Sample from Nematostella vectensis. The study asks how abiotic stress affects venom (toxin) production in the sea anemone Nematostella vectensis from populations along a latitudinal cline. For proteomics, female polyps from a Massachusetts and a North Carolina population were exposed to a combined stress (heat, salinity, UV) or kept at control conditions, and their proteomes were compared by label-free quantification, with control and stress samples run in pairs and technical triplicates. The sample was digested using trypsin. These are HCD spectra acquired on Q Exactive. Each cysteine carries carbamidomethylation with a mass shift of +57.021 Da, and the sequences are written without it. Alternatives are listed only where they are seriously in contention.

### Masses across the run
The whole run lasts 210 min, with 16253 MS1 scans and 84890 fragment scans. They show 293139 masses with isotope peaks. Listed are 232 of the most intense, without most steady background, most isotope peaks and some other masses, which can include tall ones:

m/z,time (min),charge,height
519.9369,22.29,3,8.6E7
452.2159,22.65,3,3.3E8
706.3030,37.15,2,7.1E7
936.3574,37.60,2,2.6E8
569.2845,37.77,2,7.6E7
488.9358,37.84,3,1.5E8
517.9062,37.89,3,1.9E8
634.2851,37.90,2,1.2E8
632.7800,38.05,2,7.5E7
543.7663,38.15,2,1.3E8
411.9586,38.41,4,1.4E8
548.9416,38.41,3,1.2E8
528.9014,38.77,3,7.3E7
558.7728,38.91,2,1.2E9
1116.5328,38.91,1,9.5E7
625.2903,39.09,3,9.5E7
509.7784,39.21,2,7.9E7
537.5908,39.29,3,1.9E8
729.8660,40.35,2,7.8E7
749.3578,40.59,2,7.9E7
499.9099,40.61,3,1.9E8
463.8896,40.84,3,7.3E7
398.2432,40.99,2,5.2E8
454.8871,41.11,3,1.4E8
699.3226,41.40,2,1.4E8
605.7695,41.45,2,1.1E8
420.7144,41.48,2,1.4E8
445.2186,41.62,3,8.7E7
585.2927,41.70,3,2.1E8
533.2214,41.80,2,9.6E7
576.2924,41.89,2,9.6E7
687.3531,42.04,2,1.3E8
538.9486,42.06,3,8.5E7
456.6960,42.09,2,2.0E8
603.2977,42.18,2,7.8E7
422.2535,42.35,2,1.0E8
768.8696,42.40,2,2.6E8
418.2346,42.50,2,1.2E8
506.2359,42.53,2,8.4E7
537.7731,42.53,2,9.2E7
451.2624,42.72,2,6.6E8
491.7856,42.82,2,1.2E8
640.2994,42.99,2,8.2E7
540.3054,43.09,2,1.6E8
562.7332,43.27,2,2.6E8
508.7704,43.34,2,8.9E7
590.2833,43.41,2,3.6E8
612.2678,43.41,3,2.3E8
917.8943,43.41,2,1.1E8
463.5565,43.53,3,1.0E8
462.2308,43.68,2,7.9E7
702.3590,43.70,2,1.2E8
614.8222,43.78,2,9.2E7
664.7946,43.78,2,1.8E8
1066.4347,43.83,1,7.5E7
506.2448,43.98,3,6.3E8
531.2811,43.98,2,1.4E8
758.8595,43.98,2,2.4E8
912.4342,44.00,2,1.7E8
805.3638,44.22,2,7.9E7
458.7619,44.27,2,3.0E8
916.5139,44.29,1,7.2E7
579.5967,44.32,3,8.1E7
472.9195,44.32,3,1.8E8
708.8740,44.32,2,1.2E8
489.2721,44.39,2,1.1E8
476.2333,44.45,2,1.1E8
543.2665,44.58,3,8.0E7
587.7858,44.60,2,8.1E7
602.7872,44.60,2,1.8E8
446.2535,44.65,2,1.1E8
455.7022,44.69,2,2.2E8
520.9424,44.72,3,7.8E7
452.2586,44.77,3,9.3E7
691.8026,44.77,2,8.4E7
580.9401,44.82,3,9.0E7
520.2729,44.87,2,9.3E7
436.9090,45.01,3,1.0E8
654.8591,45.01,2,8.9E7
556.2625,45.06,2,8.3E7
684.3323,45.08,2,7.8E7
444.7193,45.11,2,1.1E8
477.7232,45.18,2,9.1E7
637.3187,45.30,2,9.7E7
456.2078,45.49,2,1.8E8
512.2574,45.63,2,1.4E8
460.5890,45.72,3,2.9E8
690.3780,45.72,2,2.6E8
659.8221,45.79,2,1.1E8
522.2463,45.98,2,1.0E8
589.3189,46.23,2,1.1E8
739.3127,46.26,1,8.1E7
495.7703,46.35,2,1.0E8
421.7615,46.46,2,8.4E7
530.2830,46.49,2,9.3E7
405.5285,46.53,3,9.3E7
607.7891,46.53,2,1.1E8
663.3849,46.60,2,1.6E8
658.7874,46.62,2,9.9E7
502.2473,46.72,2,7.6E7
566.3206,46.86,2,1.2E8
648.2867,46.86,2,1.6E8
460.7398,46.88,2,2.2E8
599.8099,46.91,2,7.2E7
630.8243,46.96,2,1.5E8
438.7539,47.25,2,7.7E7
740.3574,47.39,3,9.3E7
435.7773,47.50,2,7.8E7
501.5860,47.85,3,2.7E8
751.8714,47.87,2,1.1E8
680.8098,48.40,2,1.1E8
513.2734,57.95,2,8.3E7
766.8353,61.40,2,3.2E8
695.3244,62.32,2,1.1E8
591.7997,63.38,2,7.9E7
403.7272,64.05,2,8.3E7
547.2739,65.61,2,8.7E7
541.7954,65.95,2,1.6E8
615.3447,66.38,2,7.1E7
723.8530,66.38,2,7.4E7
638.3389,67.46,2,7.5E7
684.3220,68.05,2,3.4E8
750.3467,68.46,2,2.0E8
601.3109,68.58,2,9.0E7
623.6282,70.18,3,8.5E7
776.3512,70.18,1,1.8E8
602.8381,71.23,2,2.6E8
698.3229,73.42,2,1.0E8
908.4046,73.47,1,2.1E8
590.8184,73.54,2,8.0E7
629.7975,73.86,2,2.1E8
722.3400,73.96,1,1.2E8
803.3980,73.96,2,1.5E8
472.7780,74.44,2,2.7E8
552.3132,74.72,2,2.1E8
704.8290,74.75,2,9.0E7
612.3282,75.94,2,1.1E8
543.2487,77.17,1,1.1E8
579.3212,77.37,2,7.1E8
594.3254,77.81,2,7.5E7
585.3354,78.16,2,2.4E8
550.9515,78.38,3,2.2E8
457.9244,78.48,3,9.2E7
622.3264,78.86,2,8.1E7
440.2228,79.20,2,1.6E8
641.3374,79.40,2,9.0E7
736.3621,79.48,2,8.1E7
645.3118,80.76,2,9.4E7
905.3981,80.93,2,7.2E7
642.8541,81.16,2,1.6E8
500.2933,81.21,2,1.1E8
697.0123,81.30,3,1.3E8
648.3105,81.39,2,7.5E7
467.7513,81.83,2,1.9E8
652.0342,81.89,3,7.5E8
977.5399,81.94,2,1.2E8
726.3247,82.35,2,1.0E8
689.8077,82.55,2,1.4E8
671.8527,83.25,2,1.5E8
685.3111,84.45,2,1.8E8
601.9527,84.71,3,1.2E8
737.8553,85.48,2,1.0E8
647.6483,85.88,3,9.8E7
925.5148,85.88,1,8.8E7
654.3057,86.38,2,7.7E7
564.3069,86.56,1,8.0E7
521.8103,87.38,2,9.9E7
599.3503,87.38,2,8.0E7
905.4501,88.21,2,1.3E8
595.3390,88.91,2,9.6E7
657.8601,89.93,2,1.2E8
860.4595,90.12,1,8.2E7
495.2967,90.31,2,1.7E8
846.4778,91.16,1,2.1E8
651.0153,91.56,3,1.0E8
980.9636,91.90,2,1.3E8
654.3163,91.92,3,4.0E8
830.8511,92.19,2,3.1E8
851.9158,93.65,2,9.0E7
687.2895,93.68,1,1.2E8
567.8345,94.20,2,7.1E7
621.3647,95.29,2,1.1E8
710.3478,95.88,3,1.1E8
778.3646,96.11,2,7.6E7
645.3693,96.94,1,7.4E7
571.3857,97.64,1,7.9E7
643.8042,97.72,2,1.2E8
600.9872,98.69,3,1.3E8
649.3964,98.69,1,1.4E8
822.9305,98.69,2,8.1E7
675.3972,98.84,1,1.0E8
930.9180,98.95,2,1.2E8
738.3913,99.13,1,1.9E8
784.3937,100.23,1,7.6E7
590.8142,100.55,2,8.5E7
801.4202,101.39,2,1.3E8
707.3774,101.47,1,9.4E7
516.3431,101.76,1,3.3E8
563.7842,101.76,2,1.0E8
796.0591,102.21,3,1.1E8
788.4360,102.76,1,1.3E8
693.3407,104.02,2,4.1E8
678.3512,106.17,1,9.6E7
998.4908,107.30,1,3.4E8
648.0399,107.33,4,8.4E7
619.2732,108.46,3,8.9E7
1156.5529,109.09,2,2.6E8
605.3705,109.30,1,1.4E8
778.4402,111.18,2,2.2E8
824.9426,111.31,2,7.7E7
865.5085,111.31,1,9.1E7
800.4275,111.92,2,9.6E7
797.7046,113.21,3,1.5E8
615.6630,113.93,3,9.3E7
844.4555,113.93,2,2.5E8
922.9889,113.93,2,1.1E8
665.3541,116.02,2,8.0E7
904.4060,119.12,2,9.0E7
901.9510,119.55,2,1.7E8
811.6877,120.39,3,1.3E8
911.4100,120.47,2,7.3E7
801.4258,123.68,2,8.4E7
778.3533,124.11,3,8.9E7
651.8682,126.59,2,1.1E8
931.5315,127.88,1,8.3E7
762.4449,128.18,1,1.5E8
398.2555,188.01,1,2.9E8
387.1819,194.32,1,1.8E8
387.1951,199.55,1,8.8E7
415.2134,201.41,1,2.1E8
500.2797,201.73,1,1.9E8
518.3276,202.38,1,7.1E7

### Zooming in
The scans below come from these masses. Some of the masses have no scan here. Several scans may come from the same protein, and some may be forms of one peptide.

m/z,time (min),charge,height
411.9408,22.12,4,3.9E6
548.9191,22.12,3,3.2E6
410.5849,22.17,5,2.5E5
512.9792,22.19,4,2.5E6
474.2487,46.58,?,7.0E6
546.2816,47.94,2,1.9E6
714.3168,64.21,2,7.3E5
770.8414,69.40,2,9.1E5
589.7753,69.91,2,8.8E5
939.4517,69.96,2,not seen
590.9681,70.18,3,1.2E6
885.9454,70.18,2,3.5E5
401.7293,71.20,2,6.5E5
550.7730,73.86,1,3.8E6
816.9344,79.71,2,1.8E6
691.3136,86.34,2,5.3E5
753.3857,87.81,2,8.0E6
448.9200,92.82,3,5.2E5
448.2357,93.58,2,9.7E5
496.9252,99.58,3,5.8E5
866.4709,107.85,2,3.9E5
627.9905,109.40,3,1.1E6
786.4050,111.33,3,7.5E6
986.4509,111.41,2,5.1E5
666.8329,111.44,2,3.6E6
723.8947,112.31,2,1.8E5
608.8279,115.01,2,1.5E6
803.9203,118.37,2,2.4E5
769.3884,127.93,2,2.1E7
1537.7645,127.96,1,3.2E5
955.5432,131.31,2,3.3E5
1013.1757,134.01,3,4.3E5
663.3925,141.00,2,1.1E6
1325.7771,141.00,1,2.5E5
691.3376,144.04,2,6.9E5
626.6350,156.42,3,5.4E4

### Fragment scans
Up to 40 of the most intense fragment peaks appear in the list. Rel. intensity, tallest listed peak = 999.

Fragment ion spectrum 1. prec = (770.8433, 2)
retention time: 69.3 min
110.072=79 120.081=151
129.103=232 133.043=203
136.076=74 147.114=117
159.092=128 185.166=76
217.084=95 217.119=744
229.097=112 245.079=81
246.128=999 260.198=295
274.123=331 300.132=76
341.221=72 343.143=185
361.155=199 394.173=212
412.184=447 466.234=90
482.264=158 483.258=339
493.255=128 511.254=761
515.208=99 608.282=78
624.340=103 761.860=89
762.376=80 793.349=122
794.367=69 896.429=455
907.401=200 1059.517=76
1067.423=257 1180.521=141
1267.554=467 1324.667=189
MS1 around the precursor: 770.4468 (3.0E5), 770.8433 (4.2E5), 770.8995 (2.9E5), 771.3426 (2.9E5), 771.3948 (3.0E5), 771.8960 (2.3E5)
Peak identities: 493.255 is y4, 608.282 is y5, 907.401 is y8, 1067.423 is y9, 1180.521 is y10, 1267.554 is y11, 274.123 is b2, 361.155 is b3, 343.143 is b3-H2O, 133.043 is a1, 246.128 is a2, 300.132 is int(NGQ), 120.081 is imm(F)
Putative peptide: CISLCNGQDFNGR
Confidence in the match: firm
Protein: RRM domain-containing protein (NEMVEDRAFT_v1g240452, A7RSW7)

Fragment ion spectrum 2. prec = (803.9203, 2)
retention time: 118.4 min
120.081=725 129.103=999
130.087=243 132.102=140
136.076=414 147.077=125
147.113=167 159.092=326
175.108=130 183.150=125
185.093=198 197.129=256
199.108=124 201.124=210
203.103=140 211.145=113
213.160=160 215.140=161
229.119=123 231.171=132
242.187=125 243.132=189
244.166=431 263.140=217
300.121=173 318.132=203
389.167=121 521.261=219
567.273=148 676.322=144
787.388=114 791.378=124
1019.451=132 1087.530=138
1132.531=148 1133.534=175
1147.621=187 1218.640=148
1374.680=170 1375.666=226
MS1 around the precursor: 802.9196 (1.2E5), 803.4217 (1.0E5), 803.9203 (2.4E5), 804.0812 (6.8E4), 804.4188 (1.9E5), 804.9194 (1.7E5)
Peak identities: 244.166 is y2, 1147.621 is y10, 203.103 is b2, 318.132 is b3, 389.167 is b4, 185.093 is b2-H2O, 300.121 is b3-H2O, 175.108 is a2, 120.081 is imm(F)
Putative peptide: TTDAAFCDAILAIKP
Confidence in the match: good
Protein: Acetylserotonin O-methyltransferase (NEMVEDRAFT_v1g179511, A7RLU9)

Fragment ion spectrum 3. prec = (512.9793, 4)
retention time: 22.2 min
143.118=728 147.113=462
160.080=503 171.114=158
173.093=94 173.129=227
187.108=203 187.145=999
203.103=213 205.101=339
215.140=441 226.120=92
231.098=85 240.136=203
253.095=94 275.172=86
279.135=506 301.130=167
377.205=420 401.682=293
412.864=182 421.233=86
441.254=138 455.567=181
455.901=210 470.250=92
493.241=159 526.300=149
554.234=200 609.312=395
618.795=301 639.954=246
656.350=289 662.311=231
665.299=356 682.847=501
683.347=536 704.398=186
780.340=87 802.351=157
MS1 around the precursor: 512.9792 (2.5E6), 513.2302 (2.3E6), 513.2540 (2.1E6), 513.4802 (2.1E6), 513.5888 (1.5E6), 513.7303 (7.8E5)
Peak identities: 147.113 is y1, 275.172 is y2, 493.241 is y4, 665.299 is y6, 802.351 is y7, 401.682 is y7^2+, 554.234 is y10^2+, 780.340 is y14^2+, 639.954 is y17^3+, 173.093 is y3-NH3^2+, 205.101 is a2
Putative peptide: MTEKDHTVSSMHGDMSQK
Confidence in the match: good
Protein: RNA helicase (NEMVEDRAFT_v1g236625, A7RTJ5)

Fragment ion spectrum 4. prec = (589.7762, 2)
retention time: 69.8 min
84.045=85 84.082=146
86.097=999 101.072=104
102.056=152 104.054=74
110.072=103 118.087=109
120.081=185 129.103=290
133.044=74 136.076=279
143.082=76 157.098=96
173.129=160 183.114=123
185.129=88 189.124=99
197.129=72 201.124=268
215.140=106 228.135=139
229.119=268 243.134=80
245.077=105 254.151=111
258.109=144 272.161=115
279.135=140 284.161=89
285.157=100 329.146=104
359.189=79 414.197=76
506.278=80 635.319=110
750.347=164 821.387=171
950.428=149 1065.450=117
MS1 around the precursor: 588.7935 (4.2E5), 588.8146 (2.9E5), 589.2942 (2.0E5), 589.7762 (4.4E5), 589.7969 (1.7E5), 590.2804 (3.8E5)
Peak identities: 506.278 is y4, 635.319 is y5, 750.347 is y6, 821.387 is y7, 950.428 is y8, 1065.450 is y9, 229.119 is b2, 201.124 is a2, 84.045 is imm(E-H2O), 86.097 is imm(L/I), 102.056 is imm(E), 104.054 is imm(M)
Putative peptide: LDEADEMLSR
Confidence in the match: firm
Protein: RNA helicase (NEMVEDRAFT_v1g236625, A7RTJ5)

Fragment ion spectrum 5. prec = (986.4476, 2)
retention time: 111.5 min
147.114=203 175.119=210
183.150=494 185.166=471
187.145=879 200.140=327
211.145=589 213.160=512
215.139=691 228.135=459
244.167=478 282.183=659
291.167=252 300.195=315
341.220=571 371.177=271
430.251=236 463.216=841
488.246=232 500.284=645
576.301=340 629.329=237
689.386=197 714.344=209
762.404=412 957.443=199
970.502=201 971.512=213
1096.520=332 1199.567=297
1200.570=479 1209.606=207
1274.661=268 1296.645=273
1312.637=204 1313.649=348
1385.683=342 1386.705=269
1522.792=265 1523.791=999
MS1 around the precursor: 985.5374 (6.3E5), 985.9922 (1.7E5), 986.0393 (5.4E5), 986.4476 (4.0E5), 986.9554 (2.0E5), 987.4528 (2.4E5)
Peak identities: 147.114 is y1, 291.167 is y3, 463.216 is y5, 576.301 is y6, 689.386 is y7, 1096.520 is y10, 1209.606 is y11, 1296.645 is y12, 215.139 is b2, 187.145 is a2
Putative peptide: TLADDCSLDEYLIGDGSK
Confidence in the match: good
Protein: Ubiquitin-like domain-containing protein (NEMVEDRAFT_v1g232050, A7RNI9)

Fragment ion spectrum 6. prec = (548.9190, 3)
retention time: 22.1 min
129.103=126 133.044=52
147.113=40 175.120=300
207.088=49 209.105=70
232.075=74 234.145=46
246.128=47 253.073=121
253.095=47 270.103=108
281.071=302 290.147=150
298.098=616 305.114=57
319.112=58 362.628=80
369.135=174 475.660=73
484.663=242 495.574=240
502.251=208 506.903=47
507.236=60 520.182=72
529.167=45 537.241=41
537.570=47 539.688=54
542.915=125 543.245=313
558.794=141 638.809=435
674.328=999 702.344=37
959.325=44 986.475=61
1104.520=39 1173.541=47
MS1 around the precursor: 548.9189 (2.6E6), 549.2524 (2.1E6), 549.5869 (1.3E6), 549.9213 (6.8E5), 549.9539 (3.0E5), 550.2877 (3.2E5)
Peak identities: 175.120 is y1, 290.147 is y2, 502.251 is y9^2+, 558.794 is y10^2+, 638.809 is y11^2+, 674.328 is y12^2+, 495.574 is y13^3+, 298.098 is b2, 369.135 is b3, 529.167 is b4, 986.475 is y9-NH3, 133.044 is a1, 270.103 is a2, 542.915 is precursor-H2O^3+, 543.245 is precursor-NH3^3+, 209.105 is int(HA), 232.075 is int(AC)
Putative peptide: CHACIGGTNVREDR
Confidence in the match: good
Protein: RNA helicase (NEMVEDRAFT_v1g236625, A7RTJ5)

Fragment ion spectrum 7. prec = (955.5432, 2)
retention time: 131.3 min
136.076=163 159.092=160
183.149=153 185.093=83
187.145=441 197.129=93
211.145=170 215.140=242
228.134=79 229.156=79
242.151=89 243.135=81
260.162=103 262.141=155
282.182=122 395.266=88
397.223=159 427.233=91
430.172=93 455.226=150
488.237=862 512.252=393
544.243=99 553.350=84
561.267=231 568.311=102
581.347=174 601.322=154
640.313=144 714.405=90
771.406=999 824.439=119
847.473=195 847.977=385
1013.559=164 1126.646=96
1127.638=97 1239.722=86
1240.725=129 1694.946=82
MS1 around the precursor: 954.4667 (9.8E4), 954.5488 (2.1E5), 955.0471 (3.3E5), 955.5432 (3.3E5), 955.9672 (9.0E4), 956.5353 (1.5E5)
Peak identities: 262.141 is y2, 488.237 is y4, 601.322 is y5, 714.405 is y6, 1013.559 is y9, 1126.646 is y10, 1239.722 is y11, 847.473 is y17^2+, 215.140 is b2, 197.129 is b2-H2O, 187.145 is a2, 455.226 is int(PSGGGV), 847.977 is y17^2+ isotope, 1240.725 is y11 isotope
Putative peptide: TLPSGGGVLLGEILLPEDK isolated at M+2
Confidence in the match: good
Protein: Acetylserotonin O-methyltransferase (NEMVEDRAFT_v1g179511, A7RLU9)

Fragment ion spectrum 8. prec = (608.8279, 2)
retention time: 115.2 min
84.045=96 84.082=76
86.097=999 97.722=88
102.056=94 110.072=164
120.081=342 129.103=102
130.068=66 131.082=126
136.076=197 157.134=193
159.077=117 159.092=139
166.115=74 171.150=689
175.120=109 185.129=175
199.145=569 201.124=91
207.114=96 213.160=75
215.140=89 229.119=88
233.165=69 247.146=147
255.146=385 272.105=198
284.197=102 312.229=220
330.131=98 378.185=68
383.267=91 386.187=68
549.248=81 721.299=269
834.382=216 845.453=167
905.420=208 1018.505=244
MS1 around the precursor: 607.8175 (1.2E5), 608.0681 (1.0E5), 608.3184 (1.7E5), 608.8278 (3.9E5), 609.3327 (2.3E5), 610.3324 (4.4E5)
Peak identities: 255.146 is y2, 386.187 is y3, 549.248 is y4, 721.299 is y6, 834.382 is y7, 905.420 is y8, 1018.505 is y9, 199.145 is b2, 312.229 is b3, 383.267 is b4, 171.150 is a2, 157.134 is int(LA-CO), 185.129 is int(LA), 213.160 is int(VL), 284.197 is int(VLA), 86.097 is imm(L/I), 110.072 is imm(H), 136.076 is imm(Y)
Putative peptide: VVLALGDYMHV
Confidence in the match: firm
Protein: RNA helicase (NEMVEDRAFT_v1g236625, A7RTJ5)

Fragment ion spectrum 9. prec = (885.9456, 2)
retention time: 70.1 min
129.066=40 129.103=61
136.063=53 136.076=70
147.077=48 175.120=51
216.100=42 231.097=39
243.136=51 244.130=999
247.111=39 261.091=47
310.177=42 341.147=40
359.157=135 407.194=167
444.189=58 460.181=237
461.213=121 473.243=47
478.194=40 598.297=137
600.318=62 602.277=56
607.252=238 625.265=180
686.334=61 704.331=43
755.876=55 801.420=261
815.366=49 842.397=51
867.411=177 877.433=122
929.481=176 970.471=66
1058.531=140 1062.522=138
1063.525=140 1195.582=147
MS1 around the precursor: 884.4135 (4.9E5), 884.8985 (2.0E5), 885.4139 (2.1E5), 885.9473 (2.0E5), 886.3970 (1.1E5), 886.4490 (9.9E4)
Peak identities: 175.120 is y1, 801.420 is y8, 929.481 is y9, 1058.531 is y10, 1195.582 is y11, 598.297 is y11^2+, 755.876 is y14^2+, 842.397 is b7, 970.471 is b8, 877.433 is precursor-NH3^2+, 216.100 is int(ASG)
Putative peptide: IFDSLHEQPNSASGLR
Confidence in the match: good
Protein: Acetylserotonin O-methyltransferase (NEMVEDRAFT_v1g179511, A7RLU9)

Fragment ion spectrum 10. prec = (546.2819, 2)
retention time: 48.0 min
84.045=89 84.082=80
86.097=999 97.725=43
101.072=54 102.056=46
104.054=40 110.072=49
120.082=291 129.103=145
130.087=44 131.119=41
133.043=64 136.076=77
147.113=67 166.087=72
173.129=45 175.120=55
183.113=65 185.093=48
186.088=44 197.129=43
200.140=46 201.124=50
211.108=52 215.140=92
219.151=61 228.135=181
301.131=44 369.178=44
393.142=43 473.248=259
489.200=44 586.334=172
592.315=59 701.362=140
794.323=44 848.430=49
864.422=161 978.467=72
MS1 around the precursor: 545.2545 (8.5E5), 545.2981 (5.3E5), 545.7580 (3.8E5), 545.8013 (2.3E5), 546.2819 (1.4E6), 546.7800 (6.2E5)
Peak identities: 175.120 is y1, 473.248 is y4, 586.334 is y5, 701.362 is y6, 864.422 is y7, 978.467 is y8, 228.135 is b2, 211.108 is b2-NH3, 489.200 is b4-NH3, 200.140 is a2, 185.093 is int(PS), 393.142 is int(NYD), 86.097 is imm(L/I), 136.076 is imm(Y)
Putative peptide: INYDLPSNR
Confidence in the match: firm
Protein: RNA helicase (NEMVEDRAFT_v1g236625, A7RTJ5)

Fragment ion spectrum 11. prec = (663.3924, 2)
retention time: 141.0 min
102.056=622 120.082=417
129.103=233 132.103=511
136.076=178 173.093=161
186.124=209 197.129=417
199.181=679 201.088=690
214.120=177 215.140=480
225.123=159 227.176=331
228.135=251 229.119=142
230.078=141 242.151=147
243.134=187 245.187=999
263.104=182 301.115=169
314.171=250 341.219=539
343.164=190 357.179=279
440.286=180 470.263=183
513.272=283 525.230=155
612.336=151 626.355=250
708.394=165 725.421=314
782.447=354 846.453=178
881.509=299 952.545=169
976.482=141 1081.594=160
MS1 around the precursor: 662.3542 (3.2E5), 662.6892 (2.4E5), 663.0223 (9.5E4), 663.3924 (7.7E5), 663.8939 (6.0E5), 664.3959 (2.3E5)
Peak identities: 132.103 is y1, 245.187 is y2, 215.140 is b2, 513.272 is b6, 782.447 is b9, 952.545 is b11, 1081.594 is b12, 227.176 is y2-H2O, 197.129 is b2-H2O, 214.120 is int(GGV), 102.056 is imm(E)
Putative peptide: TLPSGGGVLLGEIL
Confidence in the match: good
Protein: Acetylserotonin O-methyltransferase (NEMVEDRAFT_v1g179511, A7RLU9)

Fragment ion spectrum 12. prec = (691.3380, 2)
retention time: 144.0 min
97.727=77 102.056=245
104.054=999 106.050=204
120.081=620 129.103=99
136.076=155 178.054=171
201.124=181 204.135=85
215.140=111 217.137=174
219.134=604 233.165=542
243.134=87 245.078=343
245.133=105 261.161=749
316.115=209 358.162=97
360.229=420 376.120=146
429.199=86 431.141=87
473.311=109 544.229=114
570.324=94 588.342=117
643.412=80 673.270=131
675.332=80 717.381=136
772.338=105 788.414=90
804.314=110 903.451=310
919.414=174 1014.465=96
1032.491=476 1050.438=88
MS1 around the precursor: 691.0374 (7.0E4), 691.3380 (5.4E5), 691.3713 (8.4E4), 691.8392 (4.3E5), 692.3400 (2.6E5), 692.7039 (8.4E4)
Peak identities: 106.050 is y1, 219.134 is y2, 261.161 is b2, 360.229 is b3, 473.311 is b4, 588.342 is b5, 717.381 is b6, 788.414 is b7, 903.451 is b8, 1032.491 is b9, 201.124 is y2-H2O, 570.324 is b5-H2O, 1014.465 is b9-H2O, 233.165 is a2, 217.137 is int(ML-CO), 245.078 is int(DE), 245.133 is int(ML), 316.115 is int(DEA), 358.162 is int(LDE), 376.120 is int(DEM), 429.199 is int(LDEA), 431.141 is int(DEAD), 102.056 is imm(E), 104.054 is imm(M), 120.081 is imm(F)
Putative peptide: LFVLDEADEMLS
Confidence in the match: firm
Protein: RNA helicase (NEMVEDRAFT_v1g236625, A7RTJ5)

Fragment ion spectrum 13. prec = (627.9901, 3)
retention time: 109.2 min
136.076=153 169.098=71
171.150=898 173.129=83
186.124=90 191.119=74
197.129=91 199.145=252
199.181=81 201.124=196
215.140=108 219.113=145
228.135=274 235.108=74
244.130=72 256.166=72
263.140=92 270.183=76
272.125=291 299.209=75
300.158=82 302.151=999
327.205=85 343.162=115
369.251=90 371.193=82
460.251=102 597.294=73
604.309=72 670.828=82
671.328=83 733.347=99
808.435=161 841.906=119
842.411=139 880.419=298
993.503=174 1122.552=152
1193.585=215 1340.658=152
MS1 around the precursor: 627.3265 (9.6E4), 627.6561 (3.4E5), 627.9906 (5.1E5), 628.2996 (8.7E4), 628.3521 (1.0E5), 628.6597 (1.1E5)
Peak identities: 604.309 is y5, 733.347 is y6, 880.419 is y7, 993.503 is y8, 1122.552 is y9, 1193.585 is y10, 597.294 is y10^2+, 1340.658 is y11, 670.828 is y11^2+, 841.906 is y15^2+, 199.145 is b2, 256.166 is b3, 371.193 is b4, 171.150 is a2, 186.124 is int(KG), 191.119 is int(AF-CO), 219.113 is int(AF), 272.125 is int(VGD), 343.162 is int(GDVA), 671.328 is y11^2+ isotope, 842.411 is y15^2+ isotope
Putative peptide: VVGDVAFAEIFEDEKGR isolated at M+1
Confidence in the match: firm
Protein: RRM domain-containing protein (NEMVEDRAFT_v1g240452, A7RSW7)

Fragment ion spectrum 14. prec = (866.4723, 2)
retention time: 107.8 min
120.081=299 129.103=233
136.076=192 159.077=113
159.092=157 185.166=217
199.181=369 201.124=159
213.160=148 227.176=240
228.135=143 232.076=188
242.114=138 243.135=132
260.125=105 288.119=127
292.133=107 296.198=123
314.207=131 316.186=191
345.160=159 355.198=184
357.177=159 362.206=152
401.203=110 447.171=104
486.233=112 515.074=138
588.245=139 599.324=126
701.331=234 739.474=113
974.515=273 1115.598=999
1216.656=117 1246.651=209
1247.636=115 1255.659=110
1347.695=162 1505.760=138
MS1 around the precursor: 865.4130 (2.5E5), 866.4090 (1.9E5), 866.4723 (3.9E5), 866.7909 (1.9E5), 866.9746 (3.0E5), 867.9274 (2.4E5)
Peak identities: 362.206 is y3, 1115.598 is y10, 1246.651 is y11, 1347.695 is y12, 1505.760 is y14, 227.176 is b2, 314.207 is b3, 129.103 is y1-H2O, 296.198 is b3-H2O, 599.324 is b6-H2O, 199.181 is a2, 242.114 is int(SAT-H2O), 260.125 is int(SAT)
Putative peptide: LLSATMPTDVLEVTNK
Confidence in the match: good
Protein: RNA helicase (NEMVEDRAFT_v1g236625, A7RTJ5)

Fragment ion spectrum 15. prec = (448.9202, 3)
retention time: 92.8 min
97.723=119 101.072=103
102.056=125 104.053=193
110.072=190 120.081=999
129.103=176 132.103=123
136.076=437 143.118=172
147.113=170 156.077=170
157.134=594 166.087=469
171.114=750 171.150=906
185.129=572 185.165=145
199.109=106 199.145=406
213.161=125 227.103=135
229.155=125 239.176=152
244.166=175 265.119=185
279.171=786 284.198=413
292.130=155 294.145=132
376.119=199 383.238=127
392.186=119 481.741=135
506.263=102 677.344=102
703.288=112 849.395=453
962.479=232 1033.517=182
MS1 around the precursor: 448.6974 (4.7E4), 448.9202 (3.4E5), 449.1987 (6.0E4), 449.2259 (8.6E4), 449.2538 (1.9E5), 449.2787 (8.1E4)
Compared with scan 8, this peptide measures about 128.10 Da heavier. The peaks in common include that scan's b2. Moved by the same mass: scan 8's y2 to 383.238 (y3 here), y4 to 677.344 (y5 here), y6 to 849.395 (y7 here), y7 to 962.479 (y8 here), y8 to 1033.517 (y9 here).
Peak identities: 147.113 is y1, 383.238 is y3, 677.344 is y5, 849.395 is y7, 962.479 is y8, 481.741 is y8^2+, 1033.517 is y9, 199.145 is b2, 129.103 is y1-H2O, 229.155 is y2-NH3, 171.150 is a2, 284.198 is int(VLA), 104.053 is imm(M), 110.072 is imm(H), 136.076 is imm(Y)
Putative peptide: VVLALGDYMHVK
Confidence in the match: firm
Protein: RNA helicase (NEMVEDRAFT_v1g236625, A7RTJ5)

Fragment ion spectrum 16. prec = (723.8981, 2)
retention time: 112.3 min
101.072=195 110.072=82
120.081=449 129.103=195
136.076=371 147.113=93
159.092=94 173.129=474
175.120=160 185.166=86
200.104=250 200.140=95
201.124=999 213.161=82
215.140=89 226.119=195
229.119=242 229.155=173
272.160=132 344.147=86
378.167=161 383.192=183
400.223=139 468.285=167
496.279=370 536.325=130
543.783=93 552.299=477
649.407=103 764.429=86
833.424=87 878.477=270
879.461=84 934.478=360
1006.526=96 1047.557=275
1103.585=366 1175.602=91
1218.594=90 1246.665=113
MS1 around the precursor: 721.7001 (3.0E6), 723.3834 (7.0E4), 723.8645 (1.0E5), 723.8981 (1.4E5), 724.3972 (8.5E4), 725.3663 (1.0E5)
Peak identities: 147.113 is y1, 833.424 is y7, 934.478 is y8, 1047.557 is y9, 1175.602 is y10, 1246.665 is y11, 201.124 is b2, 272.160 is b3, 400.223 is b4, 129.103 is y1-H2O, 229.155 is y2-NH3, 383.192 is b4-NH3, 496.279 is b5-NH3, 173.129 is a2, 200.104 is int(AQ), 215.140 is int(IT), 101.072 is imm(Q)
Putative peptide: SLAQITEELESVK
Confidence in the match: good
Protein: Intraflagellar transport protein 57 homolog (NEMVEDRAFT_v1g232450, A7RYI7)

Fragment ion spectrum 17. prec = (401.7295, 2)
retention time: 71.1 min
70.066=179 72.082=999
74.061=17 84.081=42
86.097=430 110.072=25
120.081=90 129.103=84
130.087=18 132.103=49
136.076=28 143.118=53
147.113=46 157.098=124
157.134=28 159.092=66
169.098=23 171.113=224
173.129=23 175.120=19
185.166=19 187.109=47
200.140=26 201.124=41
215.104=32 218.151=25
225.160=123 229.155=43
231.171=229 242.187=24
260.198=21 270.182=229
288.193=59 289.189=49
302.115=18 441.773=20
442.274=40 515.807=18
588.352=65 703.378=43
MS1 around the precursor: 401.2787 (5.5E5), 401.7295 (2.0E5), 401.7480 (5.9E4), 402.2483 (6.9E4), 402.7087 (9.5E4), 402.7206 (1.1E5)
Peak identities: 147.113 is y1, 218.151 is y2, 289.189 is y3, 588.352 is y5, 703.378 is y6, 215.104 is b2, 129.103 is y1-H2O, 130.087 is y1-NH3, 200.140 is y2-H2O, 201.124 is y2-NH3, 187.109 is a2, 302.115 is int(DW), 72.082 is imm(V), 84.081 is imm(K-NH3), 86.097 is imm(L/I), 159.092 is imm(W)
Putative peptide: VDWLAAK
Confidence in the match: fair
Protein: RNA helicase (NEMVEDRAFT_v1g236625, A7RTJ5), if the peptide is right

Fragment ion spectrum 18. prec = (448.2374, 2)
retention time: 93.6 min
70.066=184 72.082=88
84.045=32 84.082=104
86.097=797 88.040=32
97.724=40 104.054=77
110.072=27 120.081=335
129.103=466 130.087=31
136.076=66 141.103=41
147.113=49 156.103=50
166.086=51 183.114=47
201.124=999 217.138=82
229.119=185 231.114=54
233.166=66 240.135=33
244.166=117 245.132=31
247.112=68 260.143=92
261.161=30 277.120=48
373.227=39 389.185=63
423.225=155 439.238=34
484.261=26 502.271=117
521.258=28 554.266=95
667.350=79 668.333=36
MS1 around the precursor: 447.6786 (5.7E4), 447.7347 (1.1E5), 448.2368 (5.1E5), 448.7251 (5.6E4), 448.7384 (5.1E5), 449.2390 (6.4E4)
Peak identities: 166.086 is y1, 423.225 is y3, 554.266 is y4, 667.350 is y5, 229.119 is b2, 277.120 is y2-H2O, 88.040 is a1, 201.124 is a2, 217.138 is int(IM-CO), 245.132 is int(IM), 260.143 is int(MK), 373.227 is int(IMK), 389.185 is int(MKE), 502.271 is int(IMKE), 84.045 is imm(E-H2O), 84.082 is imm(K-NH3), 86.097 is imm(L/I), 104.054 is imm(M), 120.081 is imm(F)
Putative peptide: DIIMKEF
Confidence in the match: good
Protein: RNA helicase (NEMVEDRAFT_v1g236625, A7RTJ5)

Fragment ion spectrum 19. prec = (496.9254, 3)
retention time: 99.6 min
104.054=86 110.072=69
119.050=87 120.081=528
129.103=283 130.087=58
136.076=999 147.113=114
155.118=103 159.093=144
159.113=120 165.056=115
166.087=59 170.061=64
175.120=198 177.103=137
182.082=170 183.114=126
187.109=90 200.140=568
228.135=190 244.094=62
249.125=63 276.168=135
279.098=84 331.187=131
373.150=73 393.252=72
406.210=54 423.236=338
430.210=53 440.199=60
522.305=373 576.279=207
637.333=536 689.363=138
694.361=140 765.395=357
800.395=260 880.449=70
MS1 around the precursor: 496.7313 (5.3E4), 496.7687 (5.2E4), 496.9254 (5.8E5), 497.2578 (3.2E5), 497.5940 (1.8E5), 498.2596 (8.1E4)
Peak identities: 175.120 is y1, 276.168 is y2, 423.236 is y3, 522.305 is y4, 637.333 is y5, 800.395 is y6, 576.279 is b5, 689.363 is b6, 406.210 is y3-NH3, 430.210 is b4-H2O, 177.103 is a2, 244.094 is int(DQ), 249.125 is int(FT), 279.098 is int(YD), 120.081 is imm(F), 136.076 is imm(Y)
Putative peptide: GFKDQIYDVFTR
Confidence in the match: firm
Protein: RNA helicase (NEMVEDRAFT_v1g236625, A7RTJ5)

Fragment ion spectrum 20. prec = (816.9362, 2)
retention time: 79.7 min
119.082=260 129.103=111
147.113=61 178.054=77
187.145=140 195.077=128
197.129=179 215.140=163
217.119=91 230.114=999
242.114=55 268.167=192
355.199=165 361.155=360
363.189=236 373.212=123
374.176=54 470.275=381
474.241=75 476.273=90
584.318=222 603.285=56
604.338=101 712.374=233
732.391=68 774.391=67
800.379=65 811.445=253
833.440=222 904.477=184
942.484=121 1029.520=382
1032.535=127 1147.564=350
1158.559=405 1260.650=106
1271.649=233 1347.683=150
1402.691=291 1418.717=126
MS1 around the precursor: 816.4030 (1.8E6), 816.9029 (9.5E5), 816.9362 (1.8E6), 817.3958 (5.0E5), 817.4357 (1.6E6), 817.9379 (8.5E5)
Peak identities: 147.113 is y1, 363.189 is y3, 476.273 is y4, 604.338 is y5, 732.391 is y6, 833.440 is y7, 904.477 is y8, 1032.535 is y9, 1147.564 is y10, 1260.650 is y11, 1347.683 is y12, 1418.717 is y13, 215.140 is b2, 373.212 is b4, 1029.520 is b10, 129.103 is y1-H2O, 197.129 is b2-H2O, 268.167 is b3-H2O, 355.199 is b4-H2O, 187.145 is a2, 230.114 is int(TQ)
Putative peptide: ITASLDQATQQLSEK
Confidence in the match: fair

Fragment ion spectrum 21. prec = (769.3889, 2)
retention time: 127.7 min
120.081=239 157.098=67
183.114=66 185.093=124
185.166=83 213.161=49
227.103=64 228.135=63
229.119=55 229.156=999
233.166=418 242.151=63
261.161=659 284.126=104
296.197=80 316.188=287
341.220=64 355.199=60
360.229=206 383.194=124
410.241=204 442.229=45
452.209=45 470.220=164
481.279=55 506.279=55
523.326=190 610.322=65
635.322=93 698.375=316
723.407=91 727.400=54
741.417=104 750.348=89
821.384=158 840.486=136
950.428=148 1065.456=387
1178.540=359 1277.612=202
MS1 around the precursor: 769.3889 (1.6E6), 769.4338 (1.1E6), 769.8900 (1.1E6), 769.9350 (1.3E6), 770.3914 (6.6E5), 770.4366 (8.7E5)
Against scan 4, the neutral mass is about 359.23 Da heavier. Shared peaks include scan 4's y4, y5, y6, y7, y8 and y9.
Peak identities: 506.279 is y4, 635.322 is y5, 750.348 is y6, 821.384 is y7, 950.428 is y8, 1065.456 is y9, 1178.540 is y10, 1277.612 is y11, 261.161 is b2, 360.229 is b3, 233.166 is a2, 185.166 is int(VL-CO), 213.161 is int(VL), 229.119 is int(LD), 120.081 is imm(F)
Putative peptide: LFVLDEADEMLSR
Confidence in the match: firm
Protein: RNA helicase (NEMVEDRAFT_v1g236625, A7RTJ5)

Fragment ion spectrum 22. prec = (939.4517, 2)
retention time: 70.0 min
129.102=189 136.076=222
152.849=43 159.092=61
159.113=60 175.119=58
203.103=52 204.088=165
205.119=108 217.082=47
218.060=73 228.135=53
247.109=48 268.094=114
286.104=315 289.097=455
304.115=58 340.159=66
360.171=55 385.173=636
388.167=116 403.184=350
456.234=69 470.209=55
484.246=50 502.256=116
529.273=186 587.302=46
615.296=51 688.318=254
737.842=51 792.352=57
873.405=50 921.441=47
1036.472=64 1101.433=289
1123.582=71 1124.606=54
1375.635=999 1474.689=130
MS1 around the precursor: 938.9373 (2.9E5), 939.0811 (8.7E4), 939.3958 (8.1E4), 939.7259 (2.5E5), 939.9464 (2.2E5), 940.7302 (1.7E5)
Peak identities: 175.119 is y1, 529.273 is y5, 873.405 is y8, 1036.472 is y9, 1375.635 is y12, 688.318 is y12^2+, 1474.689 is y13, 737.842 is y13^2+, 217.082 is b2, 304.115 is b3, 403.184 is b4, 502.256 is b5, 286.104 is b3-H2O, 385.173 is b4-H2O, 484.246 is b5-H2O, 340.159 is int(PNQ), 136.076 is imm(Y)
Putative peptide: DTSVVPNQYENTPAADR isolated at M+1
Confidence in the match: good
Protein: Acetylserotonin O-methyltransferase (NEMVEDRAFT_v1g179511, A7RLU9)

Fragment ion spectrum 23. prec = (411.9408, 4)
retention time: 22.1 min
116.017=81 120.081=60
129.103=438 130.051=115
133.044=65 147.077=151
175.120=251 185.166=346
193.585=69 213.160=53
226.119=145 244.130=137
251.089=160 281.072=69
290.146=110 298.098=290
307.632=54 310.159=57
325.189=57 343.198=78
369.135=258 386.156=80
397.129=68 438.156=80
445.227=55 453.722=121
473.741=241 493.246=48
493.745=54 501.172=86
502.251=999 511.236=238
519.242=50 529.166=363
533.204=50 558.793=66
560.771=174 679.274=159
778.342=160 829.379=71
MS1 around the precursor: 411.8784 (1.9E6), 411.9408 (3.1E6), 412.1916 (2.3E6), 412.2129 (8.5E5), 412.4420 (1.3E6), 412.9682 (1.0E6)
Same neutral mass as scan 6, in a different charge state and at about the same time. Shared peaks include that scan's b2, b3, b4, y1, y2, y9^2+ and y10^2+.
Peak identities: 175.120 is y1, 290.146 is y2, 445.227 is y7^2+, 473.741 is y8^2+, 502.251 is y9^2+, 558.793 is y10^2+, 298.098 is b2, 369.135 is b3, 529.166 is b4, 493.246 is y9-H2O^2+, 133.044 is a1, 501.172 is a4, 493.745 is y9-H2O^2+ isotope
Putative peptide: CHACIGGTNVREDR
Confidence in the match: firm
Protein: RNA helicase (NEMVEDRAFT_v1g236625, A7RTJ5)

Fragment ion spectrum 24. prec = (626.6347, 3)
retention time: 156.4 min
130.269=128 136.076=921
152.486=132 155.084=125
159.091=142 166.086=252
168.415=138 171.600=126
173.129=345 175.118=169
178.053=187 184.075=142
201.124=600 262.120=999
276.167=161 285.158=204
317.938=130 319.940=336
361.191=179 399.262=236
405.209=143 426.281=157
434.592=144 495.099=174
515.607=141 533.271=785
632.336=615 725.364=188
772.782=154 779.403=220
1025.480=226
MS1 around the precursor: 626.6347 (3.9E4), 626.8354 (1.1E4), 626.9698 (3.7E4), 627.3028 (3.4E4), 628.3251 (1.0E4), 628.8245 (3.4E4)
Peak identities: 175.118 is y1, 276.167 is y2, 405.209 is y3, 533.271 is y4, 632.336 is y5, 779.403 is y6, 1025.480 is y8, 201.124 is b2, 173.129 is a2, 262.120 is int(NF), 136.076 is imm(Y)
Putative peptide: SIYDNFLDMFVQETR
Confidence in the match: firm
Protein: Aldehyde dehydrogenase domain-containing protein (NEMVEDRAFT_v1g89632, A7RQD4)

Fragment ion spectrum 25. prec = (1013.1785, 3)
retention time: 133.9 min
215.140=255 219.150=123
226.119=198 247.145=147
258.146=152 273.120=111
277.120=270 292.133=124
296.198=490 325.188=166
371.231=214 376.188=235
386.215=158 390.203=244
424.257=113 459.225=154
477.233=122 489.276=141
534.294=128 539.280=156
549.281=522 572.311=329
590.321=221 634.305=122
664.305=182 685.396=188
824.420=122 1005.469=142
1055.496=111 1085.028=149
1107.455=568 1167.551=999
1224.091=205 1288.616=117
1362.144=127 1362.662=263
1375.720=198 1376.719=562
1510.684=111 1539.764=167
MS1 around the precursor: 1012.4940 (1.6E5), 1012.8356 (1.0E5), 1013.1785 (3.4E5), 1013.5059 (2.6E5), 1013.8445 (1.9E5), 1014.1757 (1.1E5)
Peak identities: 386.215 is y3, 549.281 is y4, 664.305 is y5, 1107.455 is y9, 1510.684 is y12, 1005.469 is y17^2+, 1167.551 is y20^2+, 1224.091 is y21^2+, 1288.616 is y22^2+, 1362.144 is y23^2+, 215.140 is b2, 590.321 is b5, 296.198 is b3-H2O, 572.311 is b5-H2O, 685.396 is b6-H2O, 219.150 is int(VF-CO), 226.119 is int(PQ), 247.145 is int(VF), 277.120 is int(FE), 325.188 is int(PQV), 376.188 is int(VFE), 390.203 is int(FEL), 424.257 is int(PQVV), 477.233 is int(TVFE), 489.276 is int(VFEL)
Putative peptide: LTVFELPQVVDVADQFKPCADDYPNR isolated at M+1
Confidence in the match: good
Protein: Acetylserotonin O-methyltransferase (NEMVEDRAFT_v1g179511, A7RLU9)

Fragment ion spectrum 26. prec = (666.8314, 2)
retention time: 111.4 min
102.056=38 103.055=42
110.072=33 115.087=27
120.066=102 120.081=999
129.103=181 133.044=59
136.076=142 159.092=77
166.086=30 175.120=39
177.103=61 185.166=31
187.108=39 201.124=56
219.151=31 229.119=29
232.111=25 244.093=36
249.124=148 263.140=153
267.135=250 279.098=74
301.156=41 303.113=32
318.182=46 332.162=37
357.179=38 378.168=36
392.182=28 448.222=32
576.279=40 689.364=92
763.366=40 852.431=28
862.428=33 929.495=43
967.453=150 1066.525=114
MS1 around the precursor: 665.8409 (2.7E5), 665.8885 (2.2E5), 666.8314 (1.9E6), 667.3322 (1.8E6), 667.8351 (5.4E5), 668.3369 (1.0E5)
Against scan 19, the neutral mass is about 156.11 Da lighter. Shared peaks include that scan's b5 and b6. Moved by the same mass: that scan's y2 to 120.066 (y1 here), y3 to 267.135 (y2 here).
Peak identities: 120.066 is y1, 267.135 is y2, 448.222 is b4, 576.279 is b5, 689.364 is b6, 852.431 is b7, 967.453 is b8, 1066.525 is b9, 102.056 is y1-H2O, 249.124 is y2-H2O, 177.103 is a2, 244.093 is int(DQ), 279.098 is int(YD), 357.179 is int(DQI), 378.168 is int(YDV), 392.182 is int(IYD), 120.081 is imm(F), 136.076 is imm(Y)
Putative peptide: GFKDQIYDVFT
Confidence in the match: firm
Protein: RNA helicase (NEMVEDRAFT_v1g236625, A7RTJ5)

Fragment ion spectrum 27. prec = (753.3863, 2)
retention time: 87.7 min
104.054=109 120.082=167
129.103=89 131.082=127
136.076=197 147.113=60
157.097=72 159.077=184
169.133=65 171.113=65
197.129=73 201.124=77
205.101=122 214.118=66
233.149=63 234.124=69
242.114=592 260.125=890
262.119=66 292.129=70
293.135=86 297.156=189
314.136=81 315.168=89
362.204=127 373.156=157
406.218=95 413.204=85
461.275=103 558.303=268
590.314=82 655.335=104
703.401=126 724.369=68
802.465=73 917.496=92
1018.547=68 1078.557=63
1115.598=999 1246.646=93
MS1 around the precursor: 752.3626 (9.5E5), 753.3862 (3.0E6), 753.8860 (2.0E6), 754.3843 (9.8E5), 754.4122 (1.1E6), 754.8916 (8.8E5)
Against scan 14, this peptide measures about 226.17 Da lighter. Shared peaks include that scan's y3, y10 and y11.
Peak identities: 147.113 is y1, 362.204 is y3, 461.275 is y4, 590.314 is y5, 703.401 is y6, 802.465 is y7, 917.496 is y8, 1018.547 is y9, 1115.598 is y10, 558.303 is y10^2+, 1246.646 is y11, 159.077 is b2, 260.125 is b3, 129.103 is y1-H2O, 242.114 is b3-H2O, 373.156 is b4-H2O, 131.082 is a2, 201.124 is int(VT), 297.156 is int(VTN-H2O), 314.136 is int(PTD), 315.168 is int(VTN), 413.204 is int(PTDV), 655.335 is int(PTDVLE), 104.054 is imm(M)
Putative peptide: SATMPTDVLEVTNK
Confidence in the match: firm
Protein: RNA helicase (NEMVEDRAFT_v1g236625, A7RTJ5)

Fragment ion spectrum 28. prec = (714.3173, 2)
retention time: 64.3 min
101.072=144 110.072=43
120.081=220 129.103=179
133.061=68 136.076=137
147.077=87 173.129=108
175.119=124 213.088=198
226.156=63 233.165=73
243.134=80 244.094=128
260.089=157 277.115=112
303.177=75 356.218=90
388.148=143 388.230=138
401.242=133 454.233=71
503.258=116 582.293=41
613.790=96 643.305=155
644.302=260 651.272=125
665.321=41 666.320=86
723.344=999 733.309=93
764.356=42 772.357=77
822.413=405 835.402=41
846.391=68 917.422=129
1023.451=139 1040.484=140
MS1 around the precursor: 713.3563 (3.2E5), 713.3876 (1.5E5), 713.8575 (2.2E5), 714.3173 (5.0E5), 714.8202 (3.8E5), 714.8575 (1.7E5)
Peak identities: no ion series assigned
Putative peptide: no peptide assigned

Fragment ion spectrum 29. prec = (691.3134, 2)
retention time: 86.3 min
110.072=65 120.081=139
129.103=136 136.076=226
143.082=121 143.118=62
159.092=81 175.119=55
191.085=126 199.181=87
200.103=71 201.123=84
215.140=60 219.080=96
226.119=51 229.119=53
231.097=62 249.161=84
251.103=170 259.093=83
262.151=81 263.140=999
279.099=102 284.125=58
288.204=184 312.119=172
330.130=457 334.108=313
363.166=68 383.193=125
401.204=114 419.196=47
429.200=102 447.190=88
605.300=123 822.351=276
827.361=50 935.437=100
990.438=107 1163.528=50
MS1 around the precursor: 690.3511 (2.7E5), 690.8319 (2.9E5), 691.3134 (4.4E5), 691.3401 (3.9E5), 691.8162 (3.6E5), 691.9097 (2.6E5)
Peak identities: 605.300 is y5, 822.351 is y7, 935.437 is y8, 219.080 is b2, 334.108 is b3, 447.190 is b4, 129.103 is y1-H2O, 191.085 is a2, 419.196 is a4
Putative peptide: SMDLIGCPMETK
Confidence in the match: good
Protein: Proteasome subunit beta (NEMVEDRAFT_v1g99390, A7S085)

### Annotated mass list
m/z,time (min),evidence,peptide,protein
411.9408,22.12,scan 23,CHACIGGTNVREDR,RNA helicase (A7RTJ5)
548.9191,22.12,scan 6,CHACIGGTNVREDR,RNA helicase (A7RTJ5)
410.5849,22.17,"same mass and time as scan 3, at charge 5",MTEKDHTVSSMHGDMSQK,RNA helicase (A7RTJ5)
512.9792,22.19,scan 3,MTEKDHTVSSMHGDMSQK,RNA helicase (A7RTJ5)
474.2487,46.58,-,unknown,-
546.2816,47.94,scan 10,INYDLPSNR,RNA helicase (A7RTJ5)
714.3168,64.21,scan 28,unknown,-
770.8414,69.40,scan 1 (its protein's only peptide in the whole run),CISLCNGQDFNGR,RRM domain-containing protein (A7RSW7) (rests on one peptide)
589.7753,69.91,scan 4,LDEADEMLSR,RNA helicase (A7RTJ5)
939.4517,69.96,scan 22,DTSVVPNQYENTPAADR isolated at M+1,Acetylserotonin O-methyltransferase (A7RLU9)
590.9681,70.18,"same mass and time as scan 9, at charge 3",IFDSLHEQPNSASGLR,Acetylserotonin O-methyltransferase (A7RLU9)
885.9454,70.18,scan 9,IFDSLHEQPNSASGLR,Acetylserotonin O-methyltransferase (A7RLU9)
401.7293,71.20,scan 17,VDWLAAK (uncertain),"RNA helicase (A7RTJ5), if the peptide is right"
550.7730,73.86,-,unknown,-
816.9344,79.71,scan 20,ITASLDQATQQLSEK (uncertain),-
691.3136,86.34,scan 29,SMDLIGCPMETK,Proteasome subunit beta (A7S085)
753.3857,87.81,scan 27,SATMPTDVLEVTNK,RNA helicase (A7RTJ5)
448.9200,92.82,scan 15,VVLALGDYMHVK,RNA helicase (A7RTJ5)
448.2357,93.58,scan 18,DIIMKEF,RNA helicase (A7RTJ5)
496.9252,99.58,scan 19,GFKDQIYDVFTR,RNA helicase (A7RTJ5)
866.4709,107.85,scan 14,LLSATMPTDVLEVTNK,RNA helicase (A7RTJ5)
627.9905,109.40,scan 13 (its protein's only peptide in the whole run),VVGDVAFAEIFEDEKGR isolated at M+1,RRM domain-containing protein (A7RSW7) (rests on one peptide)
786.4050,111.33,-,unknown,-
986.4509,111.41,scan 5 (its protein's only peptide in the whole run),TLADDCSLDEYLIGDGSK,Ubiquitin-like domain-containing protein (A7RNI9) (rests on one peptide)
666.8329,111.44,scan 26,GFKDQIYDVFT,RNA helicase (A7RTJ5)
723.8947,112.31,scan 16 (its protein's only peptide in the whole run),SLAQITEELESVK,Intraflagellar transport protein 57 homolog (A7RYI7) (rests on one peptide)
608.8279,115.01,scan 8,VVLALGDYMHV,RNA helicase (A7RTJ5)
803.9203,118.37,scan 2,TTDAAFCDAILAIKP,Acetylserotonin O-methyltransferase (A7RLU9)
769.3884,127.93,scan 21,LFVLDEADEMLSR,RNA helicase (A7RTJ5)
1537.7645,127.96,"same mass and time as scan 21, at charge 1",LFVLDEADEMLSR,RNA helicase (A7RTJ5)
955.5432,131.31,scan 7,TLPSGGGVLLGEILLPEDK isolated at M+2,Acetylserotonin O-methyltransferase (A7RLU9)
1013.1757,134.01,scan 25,LTVFELPQVVDVADQFKPCADDYPNR isolated at M+1,Acetylserotonin O-methyltransferase (A7RLU9)
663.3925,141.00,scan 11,TLPSGGGVLLGEIL,Acetylserotonin O-methyltransferase (A7RLU9)
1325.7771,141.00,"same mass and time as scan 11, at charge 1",TLPSGGGVLLGEIL,Acetylserotonin O-methyltransferase (A7RLU9)
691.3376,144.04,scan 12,LFVLDEADEMLS,RNA helicase (A7RTJ5)
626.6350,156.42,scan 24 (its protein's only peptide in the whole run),SIYDNFLDMFVQETR,Aldehyde dehydrogenase domain-containing protein (A7RQD4) (rests on one peptide)

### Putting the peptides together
- Scans 1 and 13: 2 peptides of RRM domain-containing protein (NEMVEDRAFT_v1g240452, A7RSW7). These scans cover residues 116-132 and 150-162 of its 548 residues.
- Scans 2, 7, 9, 11, 22 and 25: 6 peptides of Acetylserotonin O-methyltransferase (NEMVEDRAFT_v1g179511, A7RLU9). These scans cover residues 41-56, 84-100, 208-233, 278-296 and 341-355 of its 355 residues.
- Scans 3, 4, 6, 8, 10, 12, 14, 15, 18, 19, 21, 23, 26 and 27: 13 peptides of RNA helicase (NEMVEDRAFT_v1g236625, A7RTJ5). These scans cover residues 126-151, 184-208, 217-232, 298-315, 318-324 and 351-359 of its 412 residues. Scan 17 may belong here too.